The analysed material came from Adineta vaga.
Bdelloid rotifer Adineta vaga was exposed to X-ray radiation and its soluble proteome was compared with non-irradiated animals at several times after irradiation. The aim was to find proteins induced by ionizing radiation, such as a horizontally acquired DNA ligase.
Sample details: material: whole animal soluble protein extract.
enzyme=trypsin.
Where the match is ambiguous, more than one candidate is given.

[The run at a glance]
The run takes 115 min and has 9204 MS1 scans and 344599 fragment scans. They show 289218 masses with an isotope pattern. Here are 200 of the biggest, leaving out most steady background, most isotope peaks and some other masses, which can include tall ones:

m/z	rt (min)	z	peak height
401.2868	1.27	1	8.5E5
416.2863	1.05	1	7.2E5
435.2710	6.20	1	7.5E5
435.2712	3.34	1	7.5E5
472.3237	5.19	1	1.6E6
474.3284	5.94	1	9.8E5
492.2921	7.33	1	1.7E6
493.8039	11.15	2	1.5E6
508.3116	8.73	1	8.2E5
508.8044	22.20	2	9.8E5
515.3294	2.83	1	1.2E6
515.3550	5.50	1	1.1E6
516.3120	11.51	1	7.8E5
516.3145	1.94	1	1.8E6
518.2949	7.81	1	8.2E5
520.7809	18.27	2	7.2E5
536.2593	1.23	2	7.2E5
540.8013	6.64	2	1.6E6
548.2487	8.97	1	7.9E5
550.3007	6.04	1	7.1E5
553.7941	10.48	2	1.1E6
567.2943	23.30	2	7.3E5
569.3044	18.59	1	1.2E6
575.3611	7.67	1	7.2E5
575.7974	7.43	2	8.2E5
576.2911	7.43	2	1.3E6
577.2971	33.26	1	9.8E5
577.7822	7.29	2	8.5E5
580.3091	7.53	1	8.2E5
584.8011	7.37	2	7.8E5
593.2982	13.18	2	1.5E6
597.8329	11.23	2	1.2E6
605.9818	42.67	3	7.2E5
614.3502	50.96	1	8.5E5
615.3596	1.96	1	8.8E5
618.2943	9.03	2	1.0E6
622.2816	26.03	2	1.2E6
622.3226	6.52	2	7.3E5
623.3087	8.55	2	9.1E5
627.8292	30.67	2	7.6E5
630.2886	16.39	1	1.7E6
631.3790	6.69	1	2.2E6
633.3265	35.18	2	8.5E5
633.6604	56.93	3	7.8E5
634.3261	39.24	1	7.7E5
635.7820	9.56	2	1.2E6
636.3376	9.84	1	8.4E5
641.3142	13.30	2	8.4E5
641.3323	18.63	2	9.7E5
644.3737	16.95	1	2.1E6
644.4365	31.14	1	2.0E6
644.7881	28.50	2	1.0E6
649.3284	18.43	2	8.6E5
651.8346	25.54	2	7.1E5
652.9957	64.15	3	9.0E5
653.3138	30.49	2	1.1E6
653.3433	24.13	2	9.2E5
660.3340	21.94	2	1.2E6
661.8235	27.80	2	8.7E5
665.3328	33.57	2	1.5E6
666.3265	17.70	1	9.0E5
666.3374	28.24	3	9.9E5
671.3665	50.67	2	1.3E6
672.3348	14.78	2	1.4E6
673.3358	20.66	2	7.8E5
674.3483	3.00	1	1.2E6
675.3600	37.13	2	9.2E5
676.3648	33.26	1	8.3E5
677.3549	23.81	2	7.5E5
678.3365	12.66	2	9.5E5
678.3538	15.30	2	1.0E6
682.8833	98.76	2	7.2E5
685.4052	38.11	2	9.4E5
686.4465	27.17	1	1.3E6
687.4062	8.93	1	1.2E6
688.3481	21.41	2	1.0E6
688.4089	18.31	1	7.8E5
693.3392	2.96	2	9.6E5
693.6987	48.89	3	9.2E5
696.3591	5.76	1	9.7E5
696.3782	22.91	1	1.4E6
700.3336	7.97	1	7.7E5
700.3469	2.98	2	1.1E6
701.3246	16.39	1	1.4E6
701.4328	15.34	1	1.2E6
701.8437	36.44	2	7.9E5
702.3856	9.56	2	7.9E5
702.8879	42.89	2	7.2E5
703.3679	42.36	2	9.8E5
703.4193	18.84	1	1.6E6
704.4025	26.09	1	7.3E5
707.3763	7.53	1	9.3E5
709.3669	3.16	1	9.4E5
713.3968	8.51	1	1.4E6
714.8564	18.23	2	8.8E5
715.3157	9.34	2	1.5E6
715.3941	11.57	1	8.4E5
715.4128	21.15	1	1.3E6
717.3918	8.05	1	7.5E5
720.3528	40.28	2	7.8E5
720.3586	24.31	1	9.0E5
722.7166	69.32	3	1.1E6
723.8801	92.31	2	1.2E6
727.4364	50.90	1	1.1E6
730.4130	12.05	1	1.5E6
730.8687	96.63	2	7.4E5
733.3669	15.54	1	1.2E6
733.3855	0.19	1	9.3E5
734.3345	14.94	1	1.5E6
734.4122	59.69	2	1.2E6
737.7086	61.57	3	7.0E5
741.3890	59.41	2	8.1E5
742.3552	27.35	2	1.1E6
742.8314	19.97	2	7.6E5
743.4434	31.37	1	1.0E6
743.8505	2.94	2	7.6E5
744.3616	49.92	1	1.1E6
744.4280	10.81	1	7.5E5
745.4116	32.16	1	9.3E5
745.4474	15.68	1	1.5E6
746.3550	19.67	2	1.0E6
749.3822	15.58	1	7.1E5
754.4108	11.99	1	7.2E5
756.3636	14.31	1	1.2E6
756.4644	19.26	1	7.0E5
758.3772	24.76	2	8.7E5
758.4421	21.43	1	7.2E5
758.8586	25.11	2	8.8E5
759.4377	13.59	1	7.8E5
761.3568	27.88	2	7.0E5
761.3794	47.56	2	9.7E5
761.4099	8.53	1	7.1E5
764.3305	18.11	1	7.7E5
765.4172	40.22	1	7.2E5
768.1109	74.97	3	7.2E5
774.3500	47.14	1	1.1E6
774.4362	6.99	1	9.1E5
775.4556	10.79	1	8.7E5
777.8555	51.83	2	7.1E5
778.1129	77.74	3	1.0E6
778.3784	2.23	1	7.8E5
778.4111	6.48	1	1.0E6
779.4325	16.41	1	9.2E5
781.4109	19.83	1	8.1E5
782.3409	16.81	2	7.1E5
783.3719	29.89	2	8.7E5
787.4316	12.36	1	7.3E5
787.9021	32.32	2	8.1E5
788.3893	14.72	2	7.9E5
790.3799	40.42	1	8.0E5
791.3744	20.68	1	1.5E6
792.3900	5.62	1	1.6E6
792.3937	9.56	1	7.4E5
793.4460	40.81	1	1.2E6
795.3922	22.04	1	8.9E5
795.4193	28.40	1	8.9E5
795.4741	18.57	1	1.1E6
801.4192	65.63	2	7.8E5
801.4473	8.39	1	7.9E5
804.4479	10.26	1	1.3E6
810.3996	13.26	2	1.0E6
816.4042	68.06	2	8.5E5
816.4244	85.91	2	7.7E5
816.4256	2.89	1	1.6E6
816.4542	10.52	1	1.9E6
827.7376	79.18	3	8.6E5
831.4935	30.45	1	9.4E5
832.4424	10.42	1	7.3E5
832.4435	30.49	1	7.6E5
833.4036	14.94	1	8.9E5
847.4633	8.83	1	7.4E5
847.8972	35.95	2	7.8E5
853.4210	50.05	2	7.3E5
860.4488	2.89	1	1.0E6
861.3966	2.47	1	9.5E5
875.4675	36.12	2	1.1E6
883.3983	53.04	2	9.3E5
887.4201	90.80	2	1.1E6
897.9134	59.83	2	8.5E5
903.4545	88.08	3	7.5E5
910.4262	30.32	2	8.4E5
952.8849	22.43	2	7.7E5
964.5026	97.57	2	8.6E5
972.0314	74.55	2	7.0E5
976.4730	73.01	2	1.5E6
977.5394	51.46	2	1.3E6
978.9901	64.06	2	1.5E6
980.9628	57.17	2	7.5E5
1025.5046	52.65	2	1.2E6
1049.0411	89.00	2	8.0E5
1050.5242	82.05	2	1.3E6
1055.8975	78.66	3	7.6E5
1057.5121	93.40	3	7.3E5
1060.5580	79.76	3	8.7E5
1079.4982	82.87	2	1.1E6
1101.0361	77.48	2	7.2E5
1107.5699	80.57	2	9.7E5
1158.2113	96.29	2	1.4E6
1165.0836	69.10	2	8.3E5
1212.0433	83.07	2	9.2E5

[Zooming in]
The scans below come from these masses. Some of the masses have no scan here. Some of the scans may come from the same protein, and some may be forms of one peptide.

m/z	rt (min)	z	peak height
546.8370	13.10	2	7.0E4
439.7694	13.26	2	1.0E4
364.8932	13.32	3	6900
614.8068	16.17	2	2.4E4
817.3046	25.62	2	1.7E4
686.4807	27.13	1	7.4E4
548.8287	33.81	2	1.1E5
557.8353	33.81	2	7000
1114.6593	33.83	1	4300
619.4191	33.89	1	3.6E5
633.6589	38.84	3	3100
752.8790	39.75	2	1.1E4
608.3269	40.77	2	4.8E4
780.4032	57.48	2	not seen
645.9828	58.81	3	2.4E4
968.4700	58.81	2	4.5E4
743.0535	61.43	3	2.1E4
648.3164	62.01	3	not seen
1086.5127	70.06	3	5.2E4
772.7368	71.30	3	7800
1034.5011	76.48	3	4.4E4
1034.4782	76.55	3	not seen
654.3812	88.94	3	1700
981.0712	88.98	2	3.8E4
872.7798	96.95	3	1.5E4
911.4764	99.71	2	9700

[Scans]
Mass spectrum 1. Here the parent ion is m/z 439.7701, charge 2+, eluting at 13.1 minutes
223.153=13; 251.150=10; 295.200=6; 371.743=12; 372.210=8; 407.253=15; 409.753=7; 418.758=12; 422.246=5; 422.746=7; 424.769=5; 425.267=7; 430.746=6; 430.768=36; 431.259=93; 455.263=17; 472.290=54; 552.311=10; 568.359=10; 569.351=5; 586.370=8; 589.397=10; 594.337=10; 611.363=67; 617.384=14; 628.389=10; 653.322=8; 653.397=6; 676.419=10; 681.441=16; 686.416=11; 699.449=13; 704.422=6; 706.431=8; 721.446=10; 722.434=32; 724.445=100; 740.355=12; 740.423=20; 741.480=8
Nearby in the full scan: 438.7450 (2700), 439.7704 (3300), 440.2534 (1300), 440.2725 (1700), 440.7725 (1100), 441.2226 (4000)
Shortlist: {"HIRPISR": "very high, 98%"}
Source protein: Basement membrane-specific heparan sulfate proteoglycan core protein (EDS130_LOCUS10565, A0A814AQN6, Adineta ricciae)
Fragment annotation:
  472.290 y4
  628.389 y5
  741.480 y6
  251.150 b2
  407.253 b3
  617.384 b5
  704.422 b6
  455.263 y4-NH3
  611.363 y5-NH3
  724.445 y6-NH3
  686.416 b6-H2O
  223.153 a2
  589.397 a5
  430.768 prec-H2O^2+
  431.259 prec-NH3^2+

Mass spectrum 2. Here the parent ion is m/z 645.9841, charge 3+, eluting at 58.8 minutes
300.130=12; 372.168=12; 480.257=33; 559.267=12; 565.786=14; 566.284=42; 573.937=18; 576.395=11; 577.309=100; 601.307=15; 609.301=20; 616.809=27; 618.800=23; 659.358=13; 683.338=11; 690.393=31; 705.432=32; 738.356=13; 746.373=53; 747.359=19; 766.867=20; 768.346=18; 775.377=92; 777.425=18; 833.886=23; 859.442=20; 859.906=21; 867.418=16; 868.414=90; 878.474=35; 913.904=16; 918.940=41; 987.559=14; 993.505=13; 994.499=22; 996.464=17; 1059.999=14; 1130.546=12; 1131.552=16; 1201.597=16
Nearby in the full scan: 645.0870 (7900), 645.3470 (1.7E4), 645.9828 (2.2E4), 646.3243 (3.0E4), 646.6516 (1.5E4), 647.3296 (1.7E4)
Shortlist: {"VTWGQYAHDTSLPSFAR": "very high, 99%"}
Source protein: Basement membrane-specific heparan sulfate proteoglycan core protein (EDS130_LOCUS10565, A0A814AQN6, Adineta ricciae)
Fragment annotation:
  480.257 y4
  577.309 y5
  690.393 y6
  777.425 y7
  878.474 y8
  993.505 y9
  565.786 y10^2+
  1201.597 y11
  601.307 y11^2+
  775.377 y14^2+
  868.414 y15^2+
  918.940 y16^2+
  738.356 y13-NH3^2+
  766.867 y14-NH3^2+
  859.906 y15-NH3^2+
  372.168 int(WGQ)

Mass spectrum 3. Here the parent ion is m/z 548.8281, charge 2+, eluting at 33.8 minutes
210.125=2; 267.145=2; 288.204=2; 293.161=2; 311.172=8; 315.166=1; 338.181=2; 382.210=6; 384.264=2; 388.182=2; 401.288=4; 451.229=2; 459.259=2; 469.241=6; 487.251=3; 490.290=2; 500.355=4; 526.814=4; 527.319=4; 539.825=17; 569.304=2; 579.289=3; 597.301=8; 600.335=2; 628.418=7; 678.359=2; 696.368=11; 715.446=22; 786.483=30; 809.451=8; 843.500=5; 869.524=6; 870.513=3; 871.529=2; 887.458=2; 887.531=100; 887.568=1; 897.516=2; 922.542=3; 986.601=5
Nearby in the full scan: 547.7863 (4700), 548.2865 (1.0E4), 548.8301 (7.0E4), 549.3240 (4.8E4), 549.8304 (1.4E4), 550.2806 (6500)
Shortlist: no reliable match

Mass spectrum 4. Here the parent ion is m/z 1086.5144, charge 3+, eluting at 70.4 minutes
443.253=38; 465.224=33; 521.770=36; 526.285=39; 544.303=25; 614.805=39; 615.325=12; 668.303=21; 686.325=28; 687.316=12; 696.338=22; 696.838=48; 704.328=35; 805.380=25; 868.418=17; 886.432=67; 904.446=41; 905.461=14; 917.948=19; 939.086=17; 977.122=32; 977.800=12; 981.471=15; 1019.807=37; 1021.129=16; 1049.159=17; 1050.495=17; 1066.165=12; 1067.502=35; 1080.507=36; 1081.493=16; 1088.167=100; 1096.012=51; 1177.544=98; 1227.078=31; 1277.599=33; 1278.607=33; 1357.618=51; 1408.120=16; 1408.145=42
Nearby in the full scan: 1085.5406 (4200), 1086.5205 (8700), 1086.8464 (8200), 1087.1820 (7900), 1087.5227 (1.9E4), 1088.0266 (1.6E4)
Shortlist: {"TVELTC(+57.02)TVYGGDQNTNIYWIQDEPERR": "high, 90%"}
Source protein: Basement membrane-specific heparan sulfate proteoglycan core protein (EDS130_LOCUS10565, A0A814AQN6, Adineta ricciae)
Fragment annotation:
  465.224 y7^2+
  521.770 y8^2+
  614.805 y9^2+
  696.338 y10^2+
  981.471 y15^2+
  1096.012 y18^2+
  1177.544 y19^2+
  1227.078 y20^2+
  1277.599 y21^2+
  1357.618 y22^2+
  1408.145 y23^2+
  1019.807 y25^3+
  443.253 b4
  544.303 b5
  704.328 b6
  805.380 b7
  904.446 b8
  1067.502 b9
  526.285 b5-H2O
  686.325 b6-H2O
  886.432 b8-H2O
  1080.507 prec-H2O^3+

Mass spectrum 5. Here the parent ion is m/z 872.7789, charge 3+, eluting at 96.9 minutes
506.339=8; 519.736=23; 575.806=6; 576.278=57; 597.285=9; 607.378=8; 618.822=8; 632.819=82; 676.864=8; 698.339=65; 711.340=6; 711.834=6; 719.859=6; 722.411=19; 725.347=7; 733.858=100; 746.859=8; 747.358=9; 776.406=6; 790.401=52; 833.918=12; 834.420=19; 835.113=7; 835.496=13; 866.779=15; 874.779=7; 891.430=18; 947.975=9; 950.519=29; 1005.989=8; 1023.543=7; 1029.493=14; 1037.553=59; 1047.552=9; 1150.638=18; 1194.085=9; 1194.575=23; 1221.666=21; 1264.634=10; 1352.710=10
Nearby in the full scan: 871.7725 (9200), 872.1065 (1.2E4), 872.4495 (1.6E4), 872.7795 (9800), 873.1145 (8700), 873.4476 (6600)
Shortlist: not identified

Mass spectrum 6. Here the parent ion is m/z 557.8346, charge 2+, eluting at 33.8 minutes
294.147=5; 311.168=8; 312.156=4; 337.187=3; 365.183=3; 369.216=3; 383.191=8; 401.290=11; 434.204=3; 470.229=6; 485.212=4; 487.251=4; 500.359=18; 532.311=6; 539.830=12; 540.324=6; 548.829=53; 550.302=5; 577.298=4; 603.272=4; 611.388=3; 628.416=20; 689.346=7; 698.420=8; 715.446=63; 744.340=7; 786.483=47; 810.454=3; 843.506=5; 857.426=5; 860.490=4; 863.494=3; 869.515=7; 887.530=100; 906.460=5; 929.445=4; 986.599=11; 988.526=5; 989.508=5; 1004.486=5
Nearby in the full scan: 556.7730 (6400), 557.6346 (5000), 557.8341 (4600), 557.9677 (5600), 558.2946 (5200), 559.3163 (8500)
Shortlist: {"QVTASQVILR": "very high, 99%"}
Source protein: Basement membrane-specific heparan sulfate proteoglycan core protein (EDS130_LOCUS10565, A0A814AQN6, Adineta ricciae)
Fragment annotation:
  401.290 y3
  500.359 y4
  628.416 y5
  715.446 y6
  786.483 y7
  887.530 y8
  986.599 y9
  487.251 b5
  611.388 y5-NH3
  698.420 y6-NH3
  869.515 y8-H2O
  311.168 b3-H2O
  312.156 b3-NH3
  383.191 b4-NH3
  470.229 b5-NH3
  548.829 prec-H2O^2+

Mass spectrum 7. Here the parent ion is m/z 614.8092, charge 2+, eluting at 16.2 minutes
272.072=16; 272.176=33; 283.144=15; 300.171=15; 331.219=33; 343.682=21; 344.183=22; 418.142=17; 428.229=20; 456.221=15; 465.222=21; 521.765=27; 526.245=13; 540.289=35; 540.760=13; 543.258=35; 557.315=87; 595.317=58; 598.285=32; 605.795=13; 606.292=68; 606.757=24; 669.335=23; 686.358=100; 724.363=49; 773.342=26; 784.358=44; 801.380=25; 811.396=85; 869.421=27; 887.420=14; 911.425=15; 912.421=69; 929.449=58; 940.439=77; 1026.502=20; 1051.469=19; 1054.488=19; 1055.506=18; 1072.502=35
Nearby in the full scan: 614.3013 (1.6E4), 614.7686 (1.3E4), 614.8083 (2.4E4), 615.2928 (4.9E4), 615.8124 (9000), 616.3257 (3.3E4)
Shortlist: {"WIQDEPERR": "very high, 99%"}
Source protein: Basement membrane-specific heparan sulfate proteoglycan core protein (EDS130_LOCUS10565, A0A814AQN6, Adineta ricciae)
Fragment annotation:
  331.219 y2
  557.315 y4
  686.358 y5
  343.682 y5^2+
  801.380 y6
  929.449 y7
  465.222 y7^2+
  521.765 y8^2+
  300.171 b2
  428.229 b3
  543.258 b4
  1054.488 b8
  540.289 y4-NH3
  669.335 y5-NH3
  784.358 y6-NH3
  911.425 y7-H2O
  912.421 y7-NH3
  456.221 y7-H2O^2+
  272.176 a2
  1026.502 a8
  605.795 prec-H2O^2+
  606.292 prec-NH3^2+

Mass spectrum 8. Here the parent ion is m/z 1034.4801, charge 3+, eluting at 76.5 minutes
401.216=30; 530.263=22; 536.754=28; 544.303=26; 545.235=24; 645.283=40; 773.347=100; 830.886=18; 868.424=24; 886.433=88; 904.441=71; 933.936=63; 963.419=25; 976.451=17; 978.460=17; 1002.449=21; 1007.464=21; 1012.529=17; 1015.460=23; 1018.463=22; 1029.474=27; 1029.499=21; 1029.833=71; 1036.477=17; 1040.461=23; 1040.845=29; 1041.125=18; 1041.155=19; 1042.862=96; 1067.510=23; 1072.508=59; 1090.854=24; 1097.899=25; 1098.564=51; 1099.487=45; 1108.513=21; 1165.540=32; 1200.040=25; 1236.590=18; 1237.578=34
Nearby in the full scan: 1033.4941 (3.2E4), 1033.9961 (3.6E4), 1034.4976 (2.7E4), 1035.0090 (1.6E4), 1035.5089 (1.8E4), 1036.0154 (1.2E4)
Compared with scan 4, this peptide measures about 156.10 Da lighter. Shared peaks include that scan's b5, b8 and b9. Shifted by that mass, divided by the ion's charge: scan 4's y9^2+ to 536.754 (y8^2+ here), y19^2+ to 1099.487 (y18^2+ here).
Shortlist: {"TVELTC(+57.02)TVYGGDQNTNIYWIQDEPER": "high, 90%"}
Source protein: Basement membrane-specific heparan sulfate proteoglycan core protein (EDS130_LOCUS10565, A0A814AQN6, Adineta ricciae)
Fragment annotation:
  401.216 y3
  530.263 y4
  645.283 y5
  773.347 y6
  886.433 y7
  1072.508 y8
  536.754 y8^2+
  1099.487 y18^2+
  544.303 b5
  904.441 b8
  1067.510 b9
  868.424 y7-H2O
  830.886 y13-NH3^2+

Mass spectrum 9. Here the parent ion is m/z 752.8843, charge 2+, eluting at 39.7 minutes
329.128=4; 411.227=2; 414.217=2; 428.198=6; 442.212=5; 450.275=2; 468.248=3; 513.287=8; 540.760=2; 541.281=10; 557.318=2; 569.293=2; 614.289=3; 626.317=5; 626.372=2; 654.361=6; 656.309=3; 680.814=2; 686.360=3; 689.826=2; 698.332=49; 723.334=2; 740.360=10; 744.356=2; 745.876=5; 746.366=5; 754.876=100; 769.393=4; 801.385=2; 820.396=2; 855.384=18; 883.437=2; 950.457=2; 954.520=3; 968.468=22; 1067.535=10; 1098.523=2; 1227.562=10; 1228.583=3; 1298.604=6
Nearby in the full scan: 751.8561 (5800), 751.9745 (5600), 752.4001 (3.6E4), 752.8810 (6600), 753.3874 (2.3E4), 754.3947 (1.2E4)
Against scan 7, this peptide measures about 276.15 Da heavier. Recurring here: that scan's y4, y5 and y6.
Shortlist: {"IYWIQDEPERR": "moderate, 65%"}
Source protein: Basement membrane-specific heparan sulfate proteoglycan core protein (EDS130_LOCUS10565, A0A814AQN6, Adineta ricciae), if the peptide is right
Fragment annotation:
  557.318 y4
  686.360 y5
  801.385 y6
  1228.583 y9
  744.356 prec-NH3^2+

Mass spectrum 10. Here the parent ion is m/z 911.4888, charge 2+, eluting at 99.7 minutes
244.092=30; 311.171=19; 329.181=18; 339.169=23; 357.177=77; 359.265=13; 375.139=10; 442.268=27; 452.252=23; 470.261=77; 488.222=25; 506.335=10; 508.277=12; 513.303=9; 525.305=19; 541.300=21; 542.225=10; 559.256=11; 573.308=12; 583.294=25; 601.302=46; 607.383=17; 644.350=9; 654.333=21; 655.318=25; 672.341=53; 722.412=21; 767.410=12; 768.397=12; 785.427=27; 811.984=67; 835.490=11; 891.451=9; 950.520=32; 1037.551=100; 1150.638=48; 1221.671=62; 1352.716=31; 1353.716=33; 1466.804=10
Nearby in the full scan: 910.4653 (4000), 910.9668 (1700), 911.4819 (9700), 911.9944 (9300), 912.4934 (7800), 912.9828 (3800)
Shortlist: {"ENILMALSDLDTFLVK": "very high, 99%"}
Source protein: Basement membrane-specific heparan sulfate proteoglycan core protein (EDS130_LOCUS10565, A0A814AQN6, Adineta ricciae)
Fragment annotation:
  359.265 y3
  506.335 y4
  607.383 y5
  722.412 y6
  835.490 y7
  950.520 y8
  1037.551 y9
  1150.638 y10
  1221.671 y11
  1352.716 y12
  244.092 b2
  357.177 b3
  470.261 b4
  601.302 b5
  672.341 b6
  785.427 b7
  339.169 b3-H2O
  452.252 b4-H2O
  583.294 b5-H2O
  654.333 b6-H2O
  655.318 b6-NH3
  767.410 b7-H2O
  768.397 b7-NH3
  329.181 a3
  442.268 a4
  573.308 a5
  1353.716 y12 isotope

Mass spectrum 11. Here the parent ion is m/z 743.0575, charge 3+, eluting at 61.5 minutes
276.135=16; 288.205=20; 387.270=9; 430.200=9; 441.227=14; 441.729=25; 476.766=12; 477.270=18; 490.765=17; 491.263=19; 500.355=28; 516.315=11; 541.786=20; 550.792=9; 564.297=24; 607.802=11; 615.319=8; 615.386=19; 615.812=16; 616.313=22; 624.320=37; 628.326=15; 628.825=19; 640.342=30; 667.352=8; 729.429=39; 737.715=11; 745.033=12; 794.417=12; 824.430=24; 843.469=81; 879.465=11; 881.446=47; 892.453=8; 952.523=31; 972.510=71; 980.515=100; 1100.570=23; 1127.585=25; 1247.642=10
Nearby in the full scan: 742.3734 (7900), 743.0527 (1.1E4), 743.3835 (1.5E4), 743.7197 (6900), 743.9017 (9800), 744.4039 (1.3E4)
Shortlist: {"TDGRPLP(+15.99)AGVFQENNDLVIR": "moderate, 75%"}
Source protein: Basement membrane-specific heparan sulfate proteoglycan core protein (EDS130_LOCUS10565, A0A814AQN6, Adineta ricciae), if the peptide is right
Fragment annotation:
  288.205 y2
  387.270 y3
  500.355 y4
  615.386 y5
  729.429 y6
  843.469 y7
  972.510 y8
  1100.570 y9
  550.792 y9^2+
  1247.642 y10
  624.320 y10^2+
  794.417 y14^2+
  430.200 b4
  640.342 b6
  824.430 b8
  881.446 b9
  441.227 b9^2+
  980.515 b10
  490.765 b10^2+
  1127.585 b11
  564.297 b11^2+
  628.326 b12^2+
  541.786 y9-H2O^2+
  615.319 y10-H2O^2+
  615.812 y10-NH3^2+
  952.523 a10
  276.135 int(FQ)
  616.313 int(P(+15.99)AGVFQ)
  491.263 b10^2+ isotope
  628.825 b12^2+ isotope

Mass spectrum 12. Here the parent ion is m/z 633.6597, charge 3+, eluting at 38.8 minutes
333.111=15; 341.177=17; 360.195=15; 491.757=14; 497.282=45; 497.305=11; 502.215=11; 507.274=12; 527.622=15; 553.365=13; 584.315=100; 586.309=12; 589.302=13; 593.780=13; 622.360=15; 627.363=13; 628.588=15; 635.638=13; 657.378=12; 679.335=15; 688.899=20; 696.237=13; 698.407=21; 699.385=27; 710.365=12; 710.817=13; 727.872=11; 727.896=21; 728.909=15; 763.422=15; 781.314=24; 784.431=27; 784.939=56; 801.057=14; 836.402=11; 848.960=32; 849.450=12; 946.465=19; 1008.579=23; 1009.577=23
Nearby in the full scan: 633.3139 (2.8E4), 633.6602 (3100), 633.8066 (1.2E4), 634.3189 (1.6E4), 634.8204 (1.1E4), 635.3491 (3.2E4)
Shortlist: no peptide assigned

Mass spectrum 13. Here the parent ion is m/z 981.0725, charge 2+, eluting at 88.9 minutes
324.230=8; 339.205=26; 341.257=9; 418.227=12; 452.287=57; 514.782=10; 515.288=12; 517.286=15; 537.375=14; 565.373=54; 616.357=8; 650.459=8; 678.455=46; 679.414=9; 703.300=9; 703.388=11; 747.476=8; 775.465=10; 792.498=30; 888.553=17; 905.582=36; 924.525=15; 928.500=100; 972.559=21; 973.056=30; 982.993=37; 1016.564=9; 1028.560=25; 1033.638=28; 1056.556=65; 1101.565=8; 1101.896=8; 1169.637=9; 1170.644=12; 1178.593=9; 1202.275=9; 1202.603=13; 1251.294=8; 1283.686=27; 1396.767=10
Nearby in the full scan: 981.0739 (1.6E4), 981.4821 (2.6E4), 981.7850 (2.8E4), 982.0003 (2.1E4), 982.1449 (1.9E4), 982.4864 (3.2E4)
Shortlist: {"IPLQILNIQPQSVVWGR": "very high, 99%"}
Source protein: Basement membrane-specific heparan sulfate proteoglycan core protein (EDS130_LOCUS10565, A0A814AQN6, Adineta ricciae)
Fragment annotation:
  517.286 y4
  616.357 y5
  703.388 y6
  928.500 y8
  1056.556 y9
  1169.637 y10
  1283.686 y11
  1396.767 y12
  924.525 y16^2+
  324.230 b3
  452.287 b4
  565.373 b5
  678.455 b6
  792.498 b7
  905.582 b8
  1033.638 b9
  775.465 b7-NH3
  888.553 b8-NH3
  537.375 a5
  650.459 a6
  972.559 prec-NH3^2+
  339.205 int(PLQ)
  679.414 int(PLQILN)
  973.056 prec-NH3^2+ isotope
  1170.644 y10 isotope

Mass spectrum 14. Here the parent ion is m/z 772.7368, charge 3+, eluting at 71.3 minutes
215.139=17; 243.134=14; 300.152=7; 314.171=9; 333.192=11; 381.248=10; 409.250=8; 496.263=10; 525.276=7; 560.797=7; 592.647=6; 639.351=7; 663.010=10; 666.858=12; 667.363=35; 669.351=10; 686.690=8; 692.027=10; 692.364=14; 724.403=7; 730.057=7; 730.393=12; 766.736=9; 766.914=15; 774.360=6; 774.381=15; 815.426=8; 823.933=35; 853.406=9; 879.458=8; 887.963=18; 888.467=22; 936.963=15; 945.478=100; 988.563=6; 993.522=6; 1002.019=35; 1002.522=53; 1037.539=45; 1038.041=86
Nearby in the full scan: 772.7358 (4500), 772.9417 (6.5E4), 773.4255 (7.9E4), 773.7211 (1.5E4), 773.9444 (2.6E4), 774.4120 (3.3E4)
Shortlist: unassigned

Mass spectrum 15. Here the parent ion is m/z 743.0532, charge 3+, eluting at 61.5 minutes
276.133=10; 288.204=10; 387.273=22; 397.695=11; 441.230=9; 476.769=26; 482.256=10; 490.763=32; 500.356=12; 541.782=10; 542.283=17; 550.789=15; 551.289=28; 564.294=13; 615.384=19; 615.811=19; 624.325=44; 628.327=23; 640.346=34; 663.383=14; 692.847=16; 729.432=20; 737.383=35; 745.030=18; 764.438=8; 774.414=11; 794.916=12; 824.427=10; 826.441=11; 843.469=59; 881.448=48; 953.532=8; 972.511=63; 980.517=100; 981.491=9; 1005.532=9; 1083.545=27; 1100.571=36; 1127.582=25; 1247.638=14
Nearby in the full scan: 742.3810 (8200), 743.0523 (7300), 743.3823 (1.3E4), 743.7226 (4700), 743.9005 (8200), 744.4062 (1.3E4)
Shortlist: {"TDGRPLP(+15.99)AGVFQENNDLVIR": "moderate, 70%"}
Source protein: Basement membrane-specific heparan sulfate proteoglycan core protein (EDS130_LOCUS10565, A0A814AQN6, Adineta ricciae), if the peptide is right
Fragment annotation:
  288.204 y2
  387.273 y3
  500.356 y4
  615.384 y5
  729.432 y6
  843.469 y7
  972.511 y8
  1100.571 y9
  550.789 y9^2+
  1247.638 y10
  624.325 y10^2+
  640.346 b6
  824.427 b8
  881.448 b9
  441.230 b9^2+
  980.517 b10
  490.763 b10^2+
  1127.582 b11
  564.294 b11^2+
  628.327 b12^2+
  692.847 b13^2+
  826.441 y7-NH3
  1083.545 y9-NH3
  541.782 y9-H2O^2+
  615.811 y10-NH3^2+
  737.383 prec-NH3^3+
  276.133 int(FQ)

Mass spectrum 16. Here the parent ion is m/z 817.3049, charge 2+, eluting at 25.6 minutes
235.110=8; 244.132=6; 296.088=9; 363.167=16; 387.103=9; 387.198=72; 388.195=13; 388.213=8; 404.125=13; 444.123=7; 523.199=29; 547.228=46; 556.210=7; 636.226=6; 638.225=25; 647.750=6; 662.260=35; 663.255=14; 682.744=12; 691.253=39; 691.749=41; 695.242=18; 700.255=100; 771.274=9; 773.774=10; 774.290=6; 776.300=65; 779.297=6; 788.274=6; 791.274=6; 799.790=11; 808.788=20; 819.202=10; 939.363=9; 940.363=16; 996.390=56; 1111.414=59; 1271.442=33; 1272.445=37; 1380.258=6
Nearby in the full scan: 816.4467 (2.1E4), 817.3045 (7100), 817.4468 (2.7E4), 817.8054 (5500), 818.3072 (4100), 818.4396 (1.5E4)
Shortlist: {"SFQC(+57.02)DGYNDC(+57.02)PDR": "very high, 99%"}
Source protein: Basement membrane-specific heparan sulfate proteoglycan core protein (EDS130_LOCUS10565, A0A814AQN6, Adineta ricciae)
Fragment annotation:
  387.198 y3
  547.228 y4
  662.260 y5
  776.300 y6
  939.363 y7
  996.390 y8
  1111.414 y9
  556.210 y9^2+
  1271.442 y10
  636.226 y10^2+
  700.255 y11^2+
  235.110 b2
  363.167 b3
  523.199 b4
  638.225 b5
  695.242 b6
  691.253 y11-H2O^2+
  691.749 y11-NH3^2+
  808.788 prec-NH3^2+
  404.125 int(QC(+57.02)D)
  1272.445 y10 isotope

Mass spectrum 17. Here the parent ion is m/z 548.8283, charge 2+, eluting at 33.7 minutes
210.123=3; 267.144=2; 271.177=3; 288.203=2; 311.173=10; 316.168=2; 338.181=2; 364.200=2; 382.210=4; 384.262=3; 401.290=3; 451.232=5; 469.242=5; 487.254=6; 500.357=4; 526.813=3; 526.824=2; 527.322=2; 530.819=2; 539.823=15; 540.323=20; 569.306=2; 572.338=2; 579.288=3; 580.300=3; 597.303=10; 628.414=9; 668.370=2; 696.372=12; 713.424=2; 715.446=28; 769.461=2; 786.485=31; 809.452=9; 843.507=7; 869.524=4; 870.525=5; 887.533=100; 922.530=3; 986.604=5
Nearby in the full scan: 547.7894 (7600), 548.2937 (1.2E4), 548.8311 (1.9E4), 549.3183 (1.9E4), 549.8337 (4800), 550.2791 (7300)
Shortlist: unknown

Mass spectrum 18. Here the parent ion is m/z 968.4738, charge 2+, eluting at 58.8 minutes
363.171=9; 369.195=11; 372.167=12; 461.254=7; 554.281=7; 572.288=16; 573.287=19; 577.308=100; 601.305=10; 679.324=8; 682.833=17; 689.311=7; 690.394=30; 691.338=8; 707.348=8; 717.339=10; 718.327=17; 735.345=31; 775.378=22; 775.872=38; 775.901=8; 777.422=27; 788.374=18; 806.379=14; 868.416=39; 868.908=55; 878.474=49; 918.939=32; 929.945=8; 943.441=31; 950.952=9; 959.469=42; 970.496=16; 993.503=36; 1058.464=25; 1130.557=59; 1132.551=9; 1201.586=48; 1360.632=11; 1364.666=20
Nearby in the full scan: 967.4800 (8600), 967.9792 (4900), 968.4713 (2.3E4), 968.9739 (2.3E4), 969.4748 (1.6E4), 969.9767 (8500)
The same neutral mass as scan 2, at another charge and at about the same time. Recurring here: that scan's y7, y8, y9, y11, y11^2+, y14^2+, y15^2+ and y16^2+.
Shortlist: {"VTWGQYAHDTSLPSFAR": "very high, 99%"}
Source protein: Basement membrane-specific heparan sulfate proteoglycan core protein (EDS130_LOCUS10565, A0A814AQN6, Adineta ricciae)
Fragment annotation:
  577.308 y5
  690.394 y6
  777.422 y7
  878.474 y8
  993.503 y9
  1130.557 y10
  1201.586 y11
  601.305 y11^2+
  1364.666 y12
  682.833 y12^2+
  775.378 y14^2+
  868.416 y15^2+
  918.939 y16^2+
  572.288 b5
  735.345 b6
  806.379 b7
  943.441 b8
  1058.464 b9
  369.195 b3-H2O
  554.281 b5-H2O
  717.339 b6-H2O
  718.327 b6-NH3
  788.374 b7-H2O
  707.348 a6
  959.469 prec-H2O^2+
  372.167 int(WGQ)

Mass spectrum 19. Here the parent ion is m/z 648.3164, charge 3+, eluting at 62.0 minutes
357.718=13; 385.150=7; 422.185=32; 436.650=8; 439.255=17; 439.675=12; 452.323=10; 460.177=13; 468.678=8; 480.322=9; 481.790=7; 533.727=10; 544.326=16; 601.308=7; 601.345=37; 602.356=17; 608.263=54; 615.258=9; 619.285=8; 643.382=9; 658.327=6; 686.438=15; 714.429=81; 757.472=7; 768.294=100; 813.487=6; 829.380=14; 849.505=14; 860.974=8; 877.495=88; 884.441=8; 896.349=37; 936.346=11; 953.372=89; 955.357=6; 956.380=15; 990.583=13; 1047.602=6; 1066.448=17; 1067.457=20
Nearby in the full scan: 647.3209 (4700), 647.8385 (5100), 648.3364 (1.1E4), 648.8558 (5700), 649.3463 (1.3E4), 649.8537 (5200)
Shortlist: {"PHPLVGIYLGQC(+57.02)WSC(+57.02)R": "very high, 99%"}
Source protein: Basement membrane-specific heparan sulfate proteoglycan core protein (EDS130_LOCUS10565, A0A814AQN6, Adineta ricciae)
Fragment annotation:
  422.185 y3
  608.263 y4
  768.294 y5
  896.349 y6
  953.372 y7
  1066.448 y8
  533.727 y8^2+
  615.258 y9^2+
  544.326 b5
  601.345 b6
  714.429 b7
  357.718 b7^2+
  877.495 b8
  439.255 b8^2+
  990.583 b9
  1047.602 b10
  439.675 y6-H2O^2+
  936.346 y7-NH3
  468.678 y7-NH3^2+
  686.438 a7
  849.505 a8
  480.322 int(PLVGI)
  643.382 int(PLVGIY)
  1067.457 y8 isotope

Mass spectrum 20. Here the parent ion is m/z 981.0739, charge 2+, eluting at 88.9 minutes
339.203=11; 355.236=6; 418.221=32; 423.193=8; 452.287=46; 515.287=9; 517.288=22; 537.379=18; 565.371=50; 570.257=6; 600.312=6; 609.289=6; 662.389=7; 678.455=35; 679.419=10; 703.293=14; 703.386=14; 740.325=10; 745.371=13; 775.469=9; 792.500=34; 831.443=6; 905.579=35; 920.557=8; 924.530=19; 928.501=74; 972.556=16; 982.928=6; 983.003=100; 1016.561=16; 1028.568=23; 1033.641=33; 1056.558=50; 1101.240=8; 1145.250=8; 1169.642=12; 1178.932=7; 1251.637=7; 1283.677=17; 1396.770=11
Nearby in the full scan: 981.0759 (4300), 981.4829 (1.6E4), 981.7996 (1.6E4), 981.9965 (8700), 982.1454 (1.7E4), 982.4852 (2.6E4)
Same precursor as scan 13 and at about the same time. Shared peaks include that scan's y4, y6, y8, y9, y10, y11, y12 and y16^2+.
Shortlist: {"IPLQILNIQPQSVVWGR": "very high, 99%"}
Source protein: Basement membrane-specific heparan sulfate proteoglycan core protein (EDS130_LOCUS10565, A0A814AQN6, Adineta ricciae)
Fragment annotation:
  418.221 y3
  517.288 y4
  703.386 y6
  831.443 y7
  928.501 y8
  1056.558 y9
  1169.642 y10
  1283.677 y11
  1396.770 y12
  924.530 y16^2+
  452.287 b4
  565.371 b5
  678.455 b6
  792.500 b7
  905.579 b8
  1033.641 b9
  775.469 b7-NH3
  537.379 a5
  972.556 prec-NH3^2+
  339.203 int(PLQ)
  355.236 int(LQI)

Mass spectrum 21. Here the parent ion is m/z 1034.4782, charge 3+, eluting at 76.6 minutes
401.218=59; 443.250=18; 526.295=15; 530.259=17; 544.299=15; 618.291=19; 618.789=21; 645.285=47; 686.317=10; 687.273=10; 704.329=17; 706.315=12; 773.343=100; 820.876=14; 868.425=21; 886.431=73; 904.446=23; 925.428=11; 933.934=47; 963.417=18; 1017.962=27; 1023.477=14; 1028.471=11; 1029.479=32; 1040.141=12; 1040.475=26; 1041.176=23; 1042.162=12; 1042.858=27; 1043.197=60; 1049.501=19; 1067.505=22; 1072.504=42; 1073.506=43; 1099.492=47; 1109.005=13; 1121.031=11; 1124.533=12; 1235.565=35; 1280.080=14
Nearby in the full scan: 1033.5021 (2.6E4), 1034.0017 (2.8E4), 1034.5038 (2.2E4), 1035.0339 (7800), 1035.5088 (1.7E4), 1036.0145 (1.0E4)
The same precursor as scan 8 and at about the same time. The peaks in common include that scan's b9, y3, y4, y5, y6, y7, y8 and y18^2+.
Shortlist: {"TVELTC(+57.02)TVYGGDQNTNIYWIQDEPER": "very high, 99%"}
Source protein: Basement membrane-specific heparan sulfate proteoglycan core protein (EDS130_LOCUS10565, A0A814AQN6, Adineta ricciae)
Fragment annotation:
  401.218 y3
  530.259 y4
  645.285 y5
  773.343 y6
  886.431 y7
  1072.504 y8
  1235.565 y9
  618.291 y9^2+
  1017.962 y17^2+
  1099.492 y18^2+
  443.250 b4
  544.299 b5
  704.329 b6
  904.446 b8
  1067.505 b9
  1124.533 b10
  868.425 y7-H2O
  526.295 b5-H2O
  686.317 b6-H2O
  1049.501 b9-H2O
  1028.471 prec-H2O^3+
  618.789 y9^2+ isotope
  1073.506 y8 isotope

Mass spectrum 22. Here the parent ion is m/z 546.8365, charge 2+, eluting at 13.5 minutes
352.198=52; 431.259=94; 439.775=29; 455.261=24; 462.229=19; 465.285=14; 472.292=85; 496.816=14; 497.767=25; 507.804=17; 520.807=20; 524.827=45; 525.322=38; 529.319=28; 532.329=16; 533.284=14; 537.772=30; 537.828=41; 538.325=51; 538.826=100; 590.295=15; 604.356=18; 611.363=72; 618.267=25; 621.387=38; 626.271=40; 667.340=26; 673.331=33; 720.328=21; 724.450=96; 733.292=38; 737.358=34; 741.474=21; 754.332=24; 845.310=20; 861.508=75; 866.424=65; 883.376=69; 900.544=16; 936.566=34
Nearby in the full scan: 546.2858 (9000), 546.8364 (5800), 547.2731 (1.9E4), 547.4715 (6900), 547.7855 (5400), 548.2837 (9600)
Relative to scan 1, the neutral mass is about 214.13 Da heavier. The peaks in common include that scan's y4 and y6. Moved by the same mass: scan 1's b2 to 465.285 (b4 here), b3 to 621.387 (b5 here).
Shortlist: {"TLHIRPISR": "moderate, 80%"}
Source protein: Basement membrane-specific heparan sulfate proteoglycan core protein (EDS130_LOCUS10565, A0A814AQN6, Adineta ricciae), if the peptide is right
Fragment annotation:
  472.292 y4
  741.474 y6
  439.775 y7^2+
  352.198 b3
  465.285 b4
  621.387 b5
  455.261 y4-NH3
  611.363 y5-NH3
  724.450 y6-NH3
  861.508 y7-NH3
  431.259 y7-NH3^2+
  604.356 b5-NH3
  900.544 b8-H2O
  537.828 prec-H2O^2+
  538.325 prec-NH3^2+

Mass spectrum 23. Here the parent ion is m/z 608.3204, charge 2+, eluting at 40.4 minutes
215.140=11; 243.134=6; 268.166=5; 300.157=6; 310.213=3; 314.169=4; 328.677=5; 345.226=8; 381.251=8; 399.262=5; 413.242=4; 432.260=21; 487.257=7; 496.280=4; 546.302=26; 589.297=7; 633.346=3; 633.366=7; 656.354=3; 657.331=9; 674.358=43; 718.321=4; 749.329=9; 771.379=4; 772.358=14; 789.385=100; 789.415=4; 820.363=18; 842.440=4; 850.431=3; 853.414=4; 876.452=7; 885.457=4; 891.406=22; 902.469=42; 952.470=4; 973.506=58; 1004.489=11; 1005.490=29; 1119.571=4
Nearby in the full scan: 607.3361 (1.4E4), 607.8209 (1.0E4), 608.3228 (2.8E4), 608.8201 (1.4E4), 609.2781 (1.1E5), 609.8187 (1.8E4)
Shortlist: {"EIALDQNSLGR": "very high, 99%"}
Source protein: Basement membrane-specific heparan sulfate proteoglycan core protein (EDS130_LOCUS10565, A0A814AQN6, Adineta ricciae)
Fragment annotation:
  345.226 y3
  432.260 y4
  546.302 y5
  674.358 y6
  789.385 y7
  902.469 y8
  973.506 y9
  487.257 y9^2+
  243.134 b2
  314.169 b3
  656.354 y6-H2O
  657.331 y6-NH3
  328.677 y6-H2O^2+
  771.379 y7-H2O
  772.358 y7-NH3
  215.140 a2
  300.157 int(ALD)
  413.242 int(IALD)

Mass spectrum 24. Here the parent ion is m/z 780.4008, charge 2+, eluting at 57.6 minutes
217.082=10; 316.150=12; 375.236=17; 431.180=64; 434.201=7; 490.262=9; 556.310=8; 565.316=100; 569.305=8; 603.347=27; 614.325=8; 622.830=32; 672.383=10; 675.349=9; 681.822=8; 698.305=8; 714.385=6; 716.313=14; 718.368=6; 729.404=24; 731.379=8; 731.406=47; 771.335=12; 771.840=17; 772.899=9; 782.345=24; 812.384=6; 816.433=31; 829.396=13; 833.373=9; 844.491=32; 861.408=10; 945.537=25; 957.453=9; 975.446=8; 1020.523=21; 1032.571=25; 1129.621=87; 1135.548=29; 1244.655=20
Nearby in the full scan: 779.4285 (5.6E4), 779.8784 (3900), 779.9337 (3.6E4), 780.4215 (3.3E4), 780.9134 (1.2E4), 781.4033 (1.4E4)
Shortlist: {"TDVDPSTLQLDVTR": "very high, 99%"}
Source protein: Basement membrane-specific heparan sulfate proteoglycan core protein (EDS130_LOCUS10565, A0A814AQN6, Adineta ricciae)
Fragment annotation:
  375.236 y3
  490.262 y4
  603.347 y5
  731.406 y6
  844.491 y7
  945.537 y8
  1032.571 y9
  1129.621 y10
  565.316 y10^2+
  1244.655 y11
  622.830 y11^2+
  217.082 b2
  316.150 b3
  431.180 b4
  716.313 b7
  829.396 b8
  957.453 b9
  714.385 y6-NH3
  556.310 y10-H2O^2+
  698.305 b7-H2O

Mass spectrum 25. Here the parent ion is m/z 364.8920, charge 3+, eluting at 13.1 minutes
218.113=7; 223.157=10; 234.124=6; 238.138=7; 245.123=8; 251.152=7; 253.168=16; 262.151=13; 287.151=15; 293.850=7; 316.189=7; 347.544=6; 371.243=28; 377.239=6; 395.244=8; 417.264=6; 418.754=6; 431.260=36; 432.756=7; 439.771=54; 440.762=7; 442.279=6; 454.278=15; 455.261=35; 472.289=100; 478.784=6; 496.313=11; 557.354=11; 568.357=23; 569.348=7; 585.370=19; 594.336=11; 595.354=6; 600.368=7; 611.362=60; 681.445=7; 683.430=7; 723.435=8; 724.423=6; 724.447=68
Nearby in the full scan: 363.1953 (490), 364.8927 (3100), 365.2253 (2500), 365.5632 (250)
Shortlist: {"TLHIRPISR": "high, 90%"}
Source protein: Basement membrane-specific heparan sulfate proteoglycan core protein (EDS130_LOCUS10565, A0A814AQN6, Adineta ricciae)
Fragment annotation:
  262.151 y2
  472.289 y4
  371.243 y6^2+
  439.771 y7^2+
  496.313 y8^2+
  245.123 y2-NH3
  454.278 y4-H2O
  455.261 y4-NH3
  611.362 y5-NH3
  724.447 y6-NH3
  431.260 y7-NH3^2+
  223.157 int(LH-CO)
  251.152 int(LH)

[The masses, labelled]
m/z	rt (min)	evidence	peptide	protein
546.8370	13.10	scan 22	TLHIRPISR (uncertain)	Basement membrane-specific heparan sulfate proteoglycan core protein (A0A814AQN6), if the peptide is right
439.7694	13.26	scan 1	HIRPISR	Basement membrane-specific heparan sulfate proteoglycan core protein (A0A814AQN6)
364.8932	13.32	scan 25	TLHIRPISR	Basement membrane-specific heparan sulfate proteoglycan core protein (A0A814AQN6)
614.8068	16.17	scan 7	WIQDEPERR	Basement membrane-specific heparan sulfate proteoglycan core protein (A0A814AQN6)
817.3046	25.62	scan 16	SFQC(+57.02)DGYNDC(+57.02)PDR	Basement membrane-specific heparan sulfate proteoglycan core protein (A0A814AQN6)
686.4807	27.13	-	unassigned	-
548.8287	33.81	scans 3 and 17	unassigned	-
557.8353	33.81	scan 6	QVTASQVILR	Basement membrane-specific heparan sulfate proteoglycan core protein (A0A814AQN6)
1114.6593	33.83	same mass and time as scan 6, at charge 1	QVTASQVILR	Basement membrane-specific heparan sulfate proteoglycan core protein (A0A814AQN6)
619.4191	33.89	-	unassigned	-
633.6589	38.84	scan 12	unassigned	-
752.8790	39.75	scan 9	IYWIQDEPERR (uncertain)	Basement membrane-specific heparan sulfate proteoglycan core protein (A0A814AQN6), if the peptide is right
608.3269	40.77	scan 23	EIALDQNSLGR	Basement membrane-specific heparan sulfate proteoglycan core protein (A0A814AQN6)
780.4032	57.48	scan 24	TDVDPSTLQLDVTR	Basement membrane-specific heparan sulfate proteoglycan core protein (A0A814AQN6)
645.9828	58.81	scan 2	VTWGQYAHDTSLPSFAR	Basement membrane-specific heparan sulfate proteoglycan core protein (A0A814AQN6)
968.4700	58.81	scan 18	VTWGQYAHDTSLPSFAR	Basement membrane-specific heparan sulfate proteoglycan core protein (A0A814AQN6)
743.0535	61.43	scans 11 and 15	TDGRPLP(+15.99)AGVFQENNDLVIR (uncertain)	Basement membrane-specific heparan sulfate proteoglycan core protein (A0A814AQN6), if the peptide is right
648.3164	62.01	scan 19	PHPLVGIYLGQC(+57.02)WSC(+57.02)R	Basement membrane-specific heparan sulfate proteoglycan core protein (A0A814AQN6)
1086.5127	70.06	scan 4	TVELTC(+57.02)TVYGGDQNTNIYWIQDEPERR	Basement membrane-specific heparan sulfate proteoglycan core protein (A0A814AQN6)
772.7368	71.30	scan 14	unassigned	-
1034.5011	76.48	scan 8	TVELTC(+57.02)TVYGGDQNTNIYWIQDEPER	Basement membrane-specific heparan sulfate proteoglycan core protein (A0A814AQN6)
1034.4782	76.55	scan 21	TVELTC(+57.02)TVYGGDQNTNIYWIQDEPER	Basement membrane-specific heparan sulfate proteoglycan core protein (A0A814AQN6)
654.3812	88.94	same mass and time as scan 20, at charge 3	IPLQILNIQPQSVVWGR	Basement membrane-specific heparan sulfate proteoglycan core protein (A0A814AQN6)
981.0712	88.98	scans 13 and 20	IPLQILNIQPQSVVWGR	Basement membrane-specific heparan sulfate proteoglycan core protein (A0A814AQN6)
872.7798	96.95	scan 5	unassigned	-
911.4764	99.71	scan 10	ENILMALSDLDTFLVK	Basement membrane-specific heparan sulfate proteoglycan core protein (A0A814AQN6)

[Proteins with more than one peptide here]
- Scans 1, 2, 4, 6, 7, 8, 10, 13, 16, 18, 19, 20, 21, 23, 24 and 25: 13 peptides of Basement membrane-specific heparan sulfate proteoglycan core protein (EDS130_LOCUS10565, A0A814AQN6, Adineta ricciae). These scans cover residues 328-354, 367-376, 487-495, 653-665, 943-953, 1046-1061, 1117-1132, 1225-1241, 1529-1542 and 1760-1776 of its 2578 residues. Scans 9, 11, 15 and 22 may belong here too.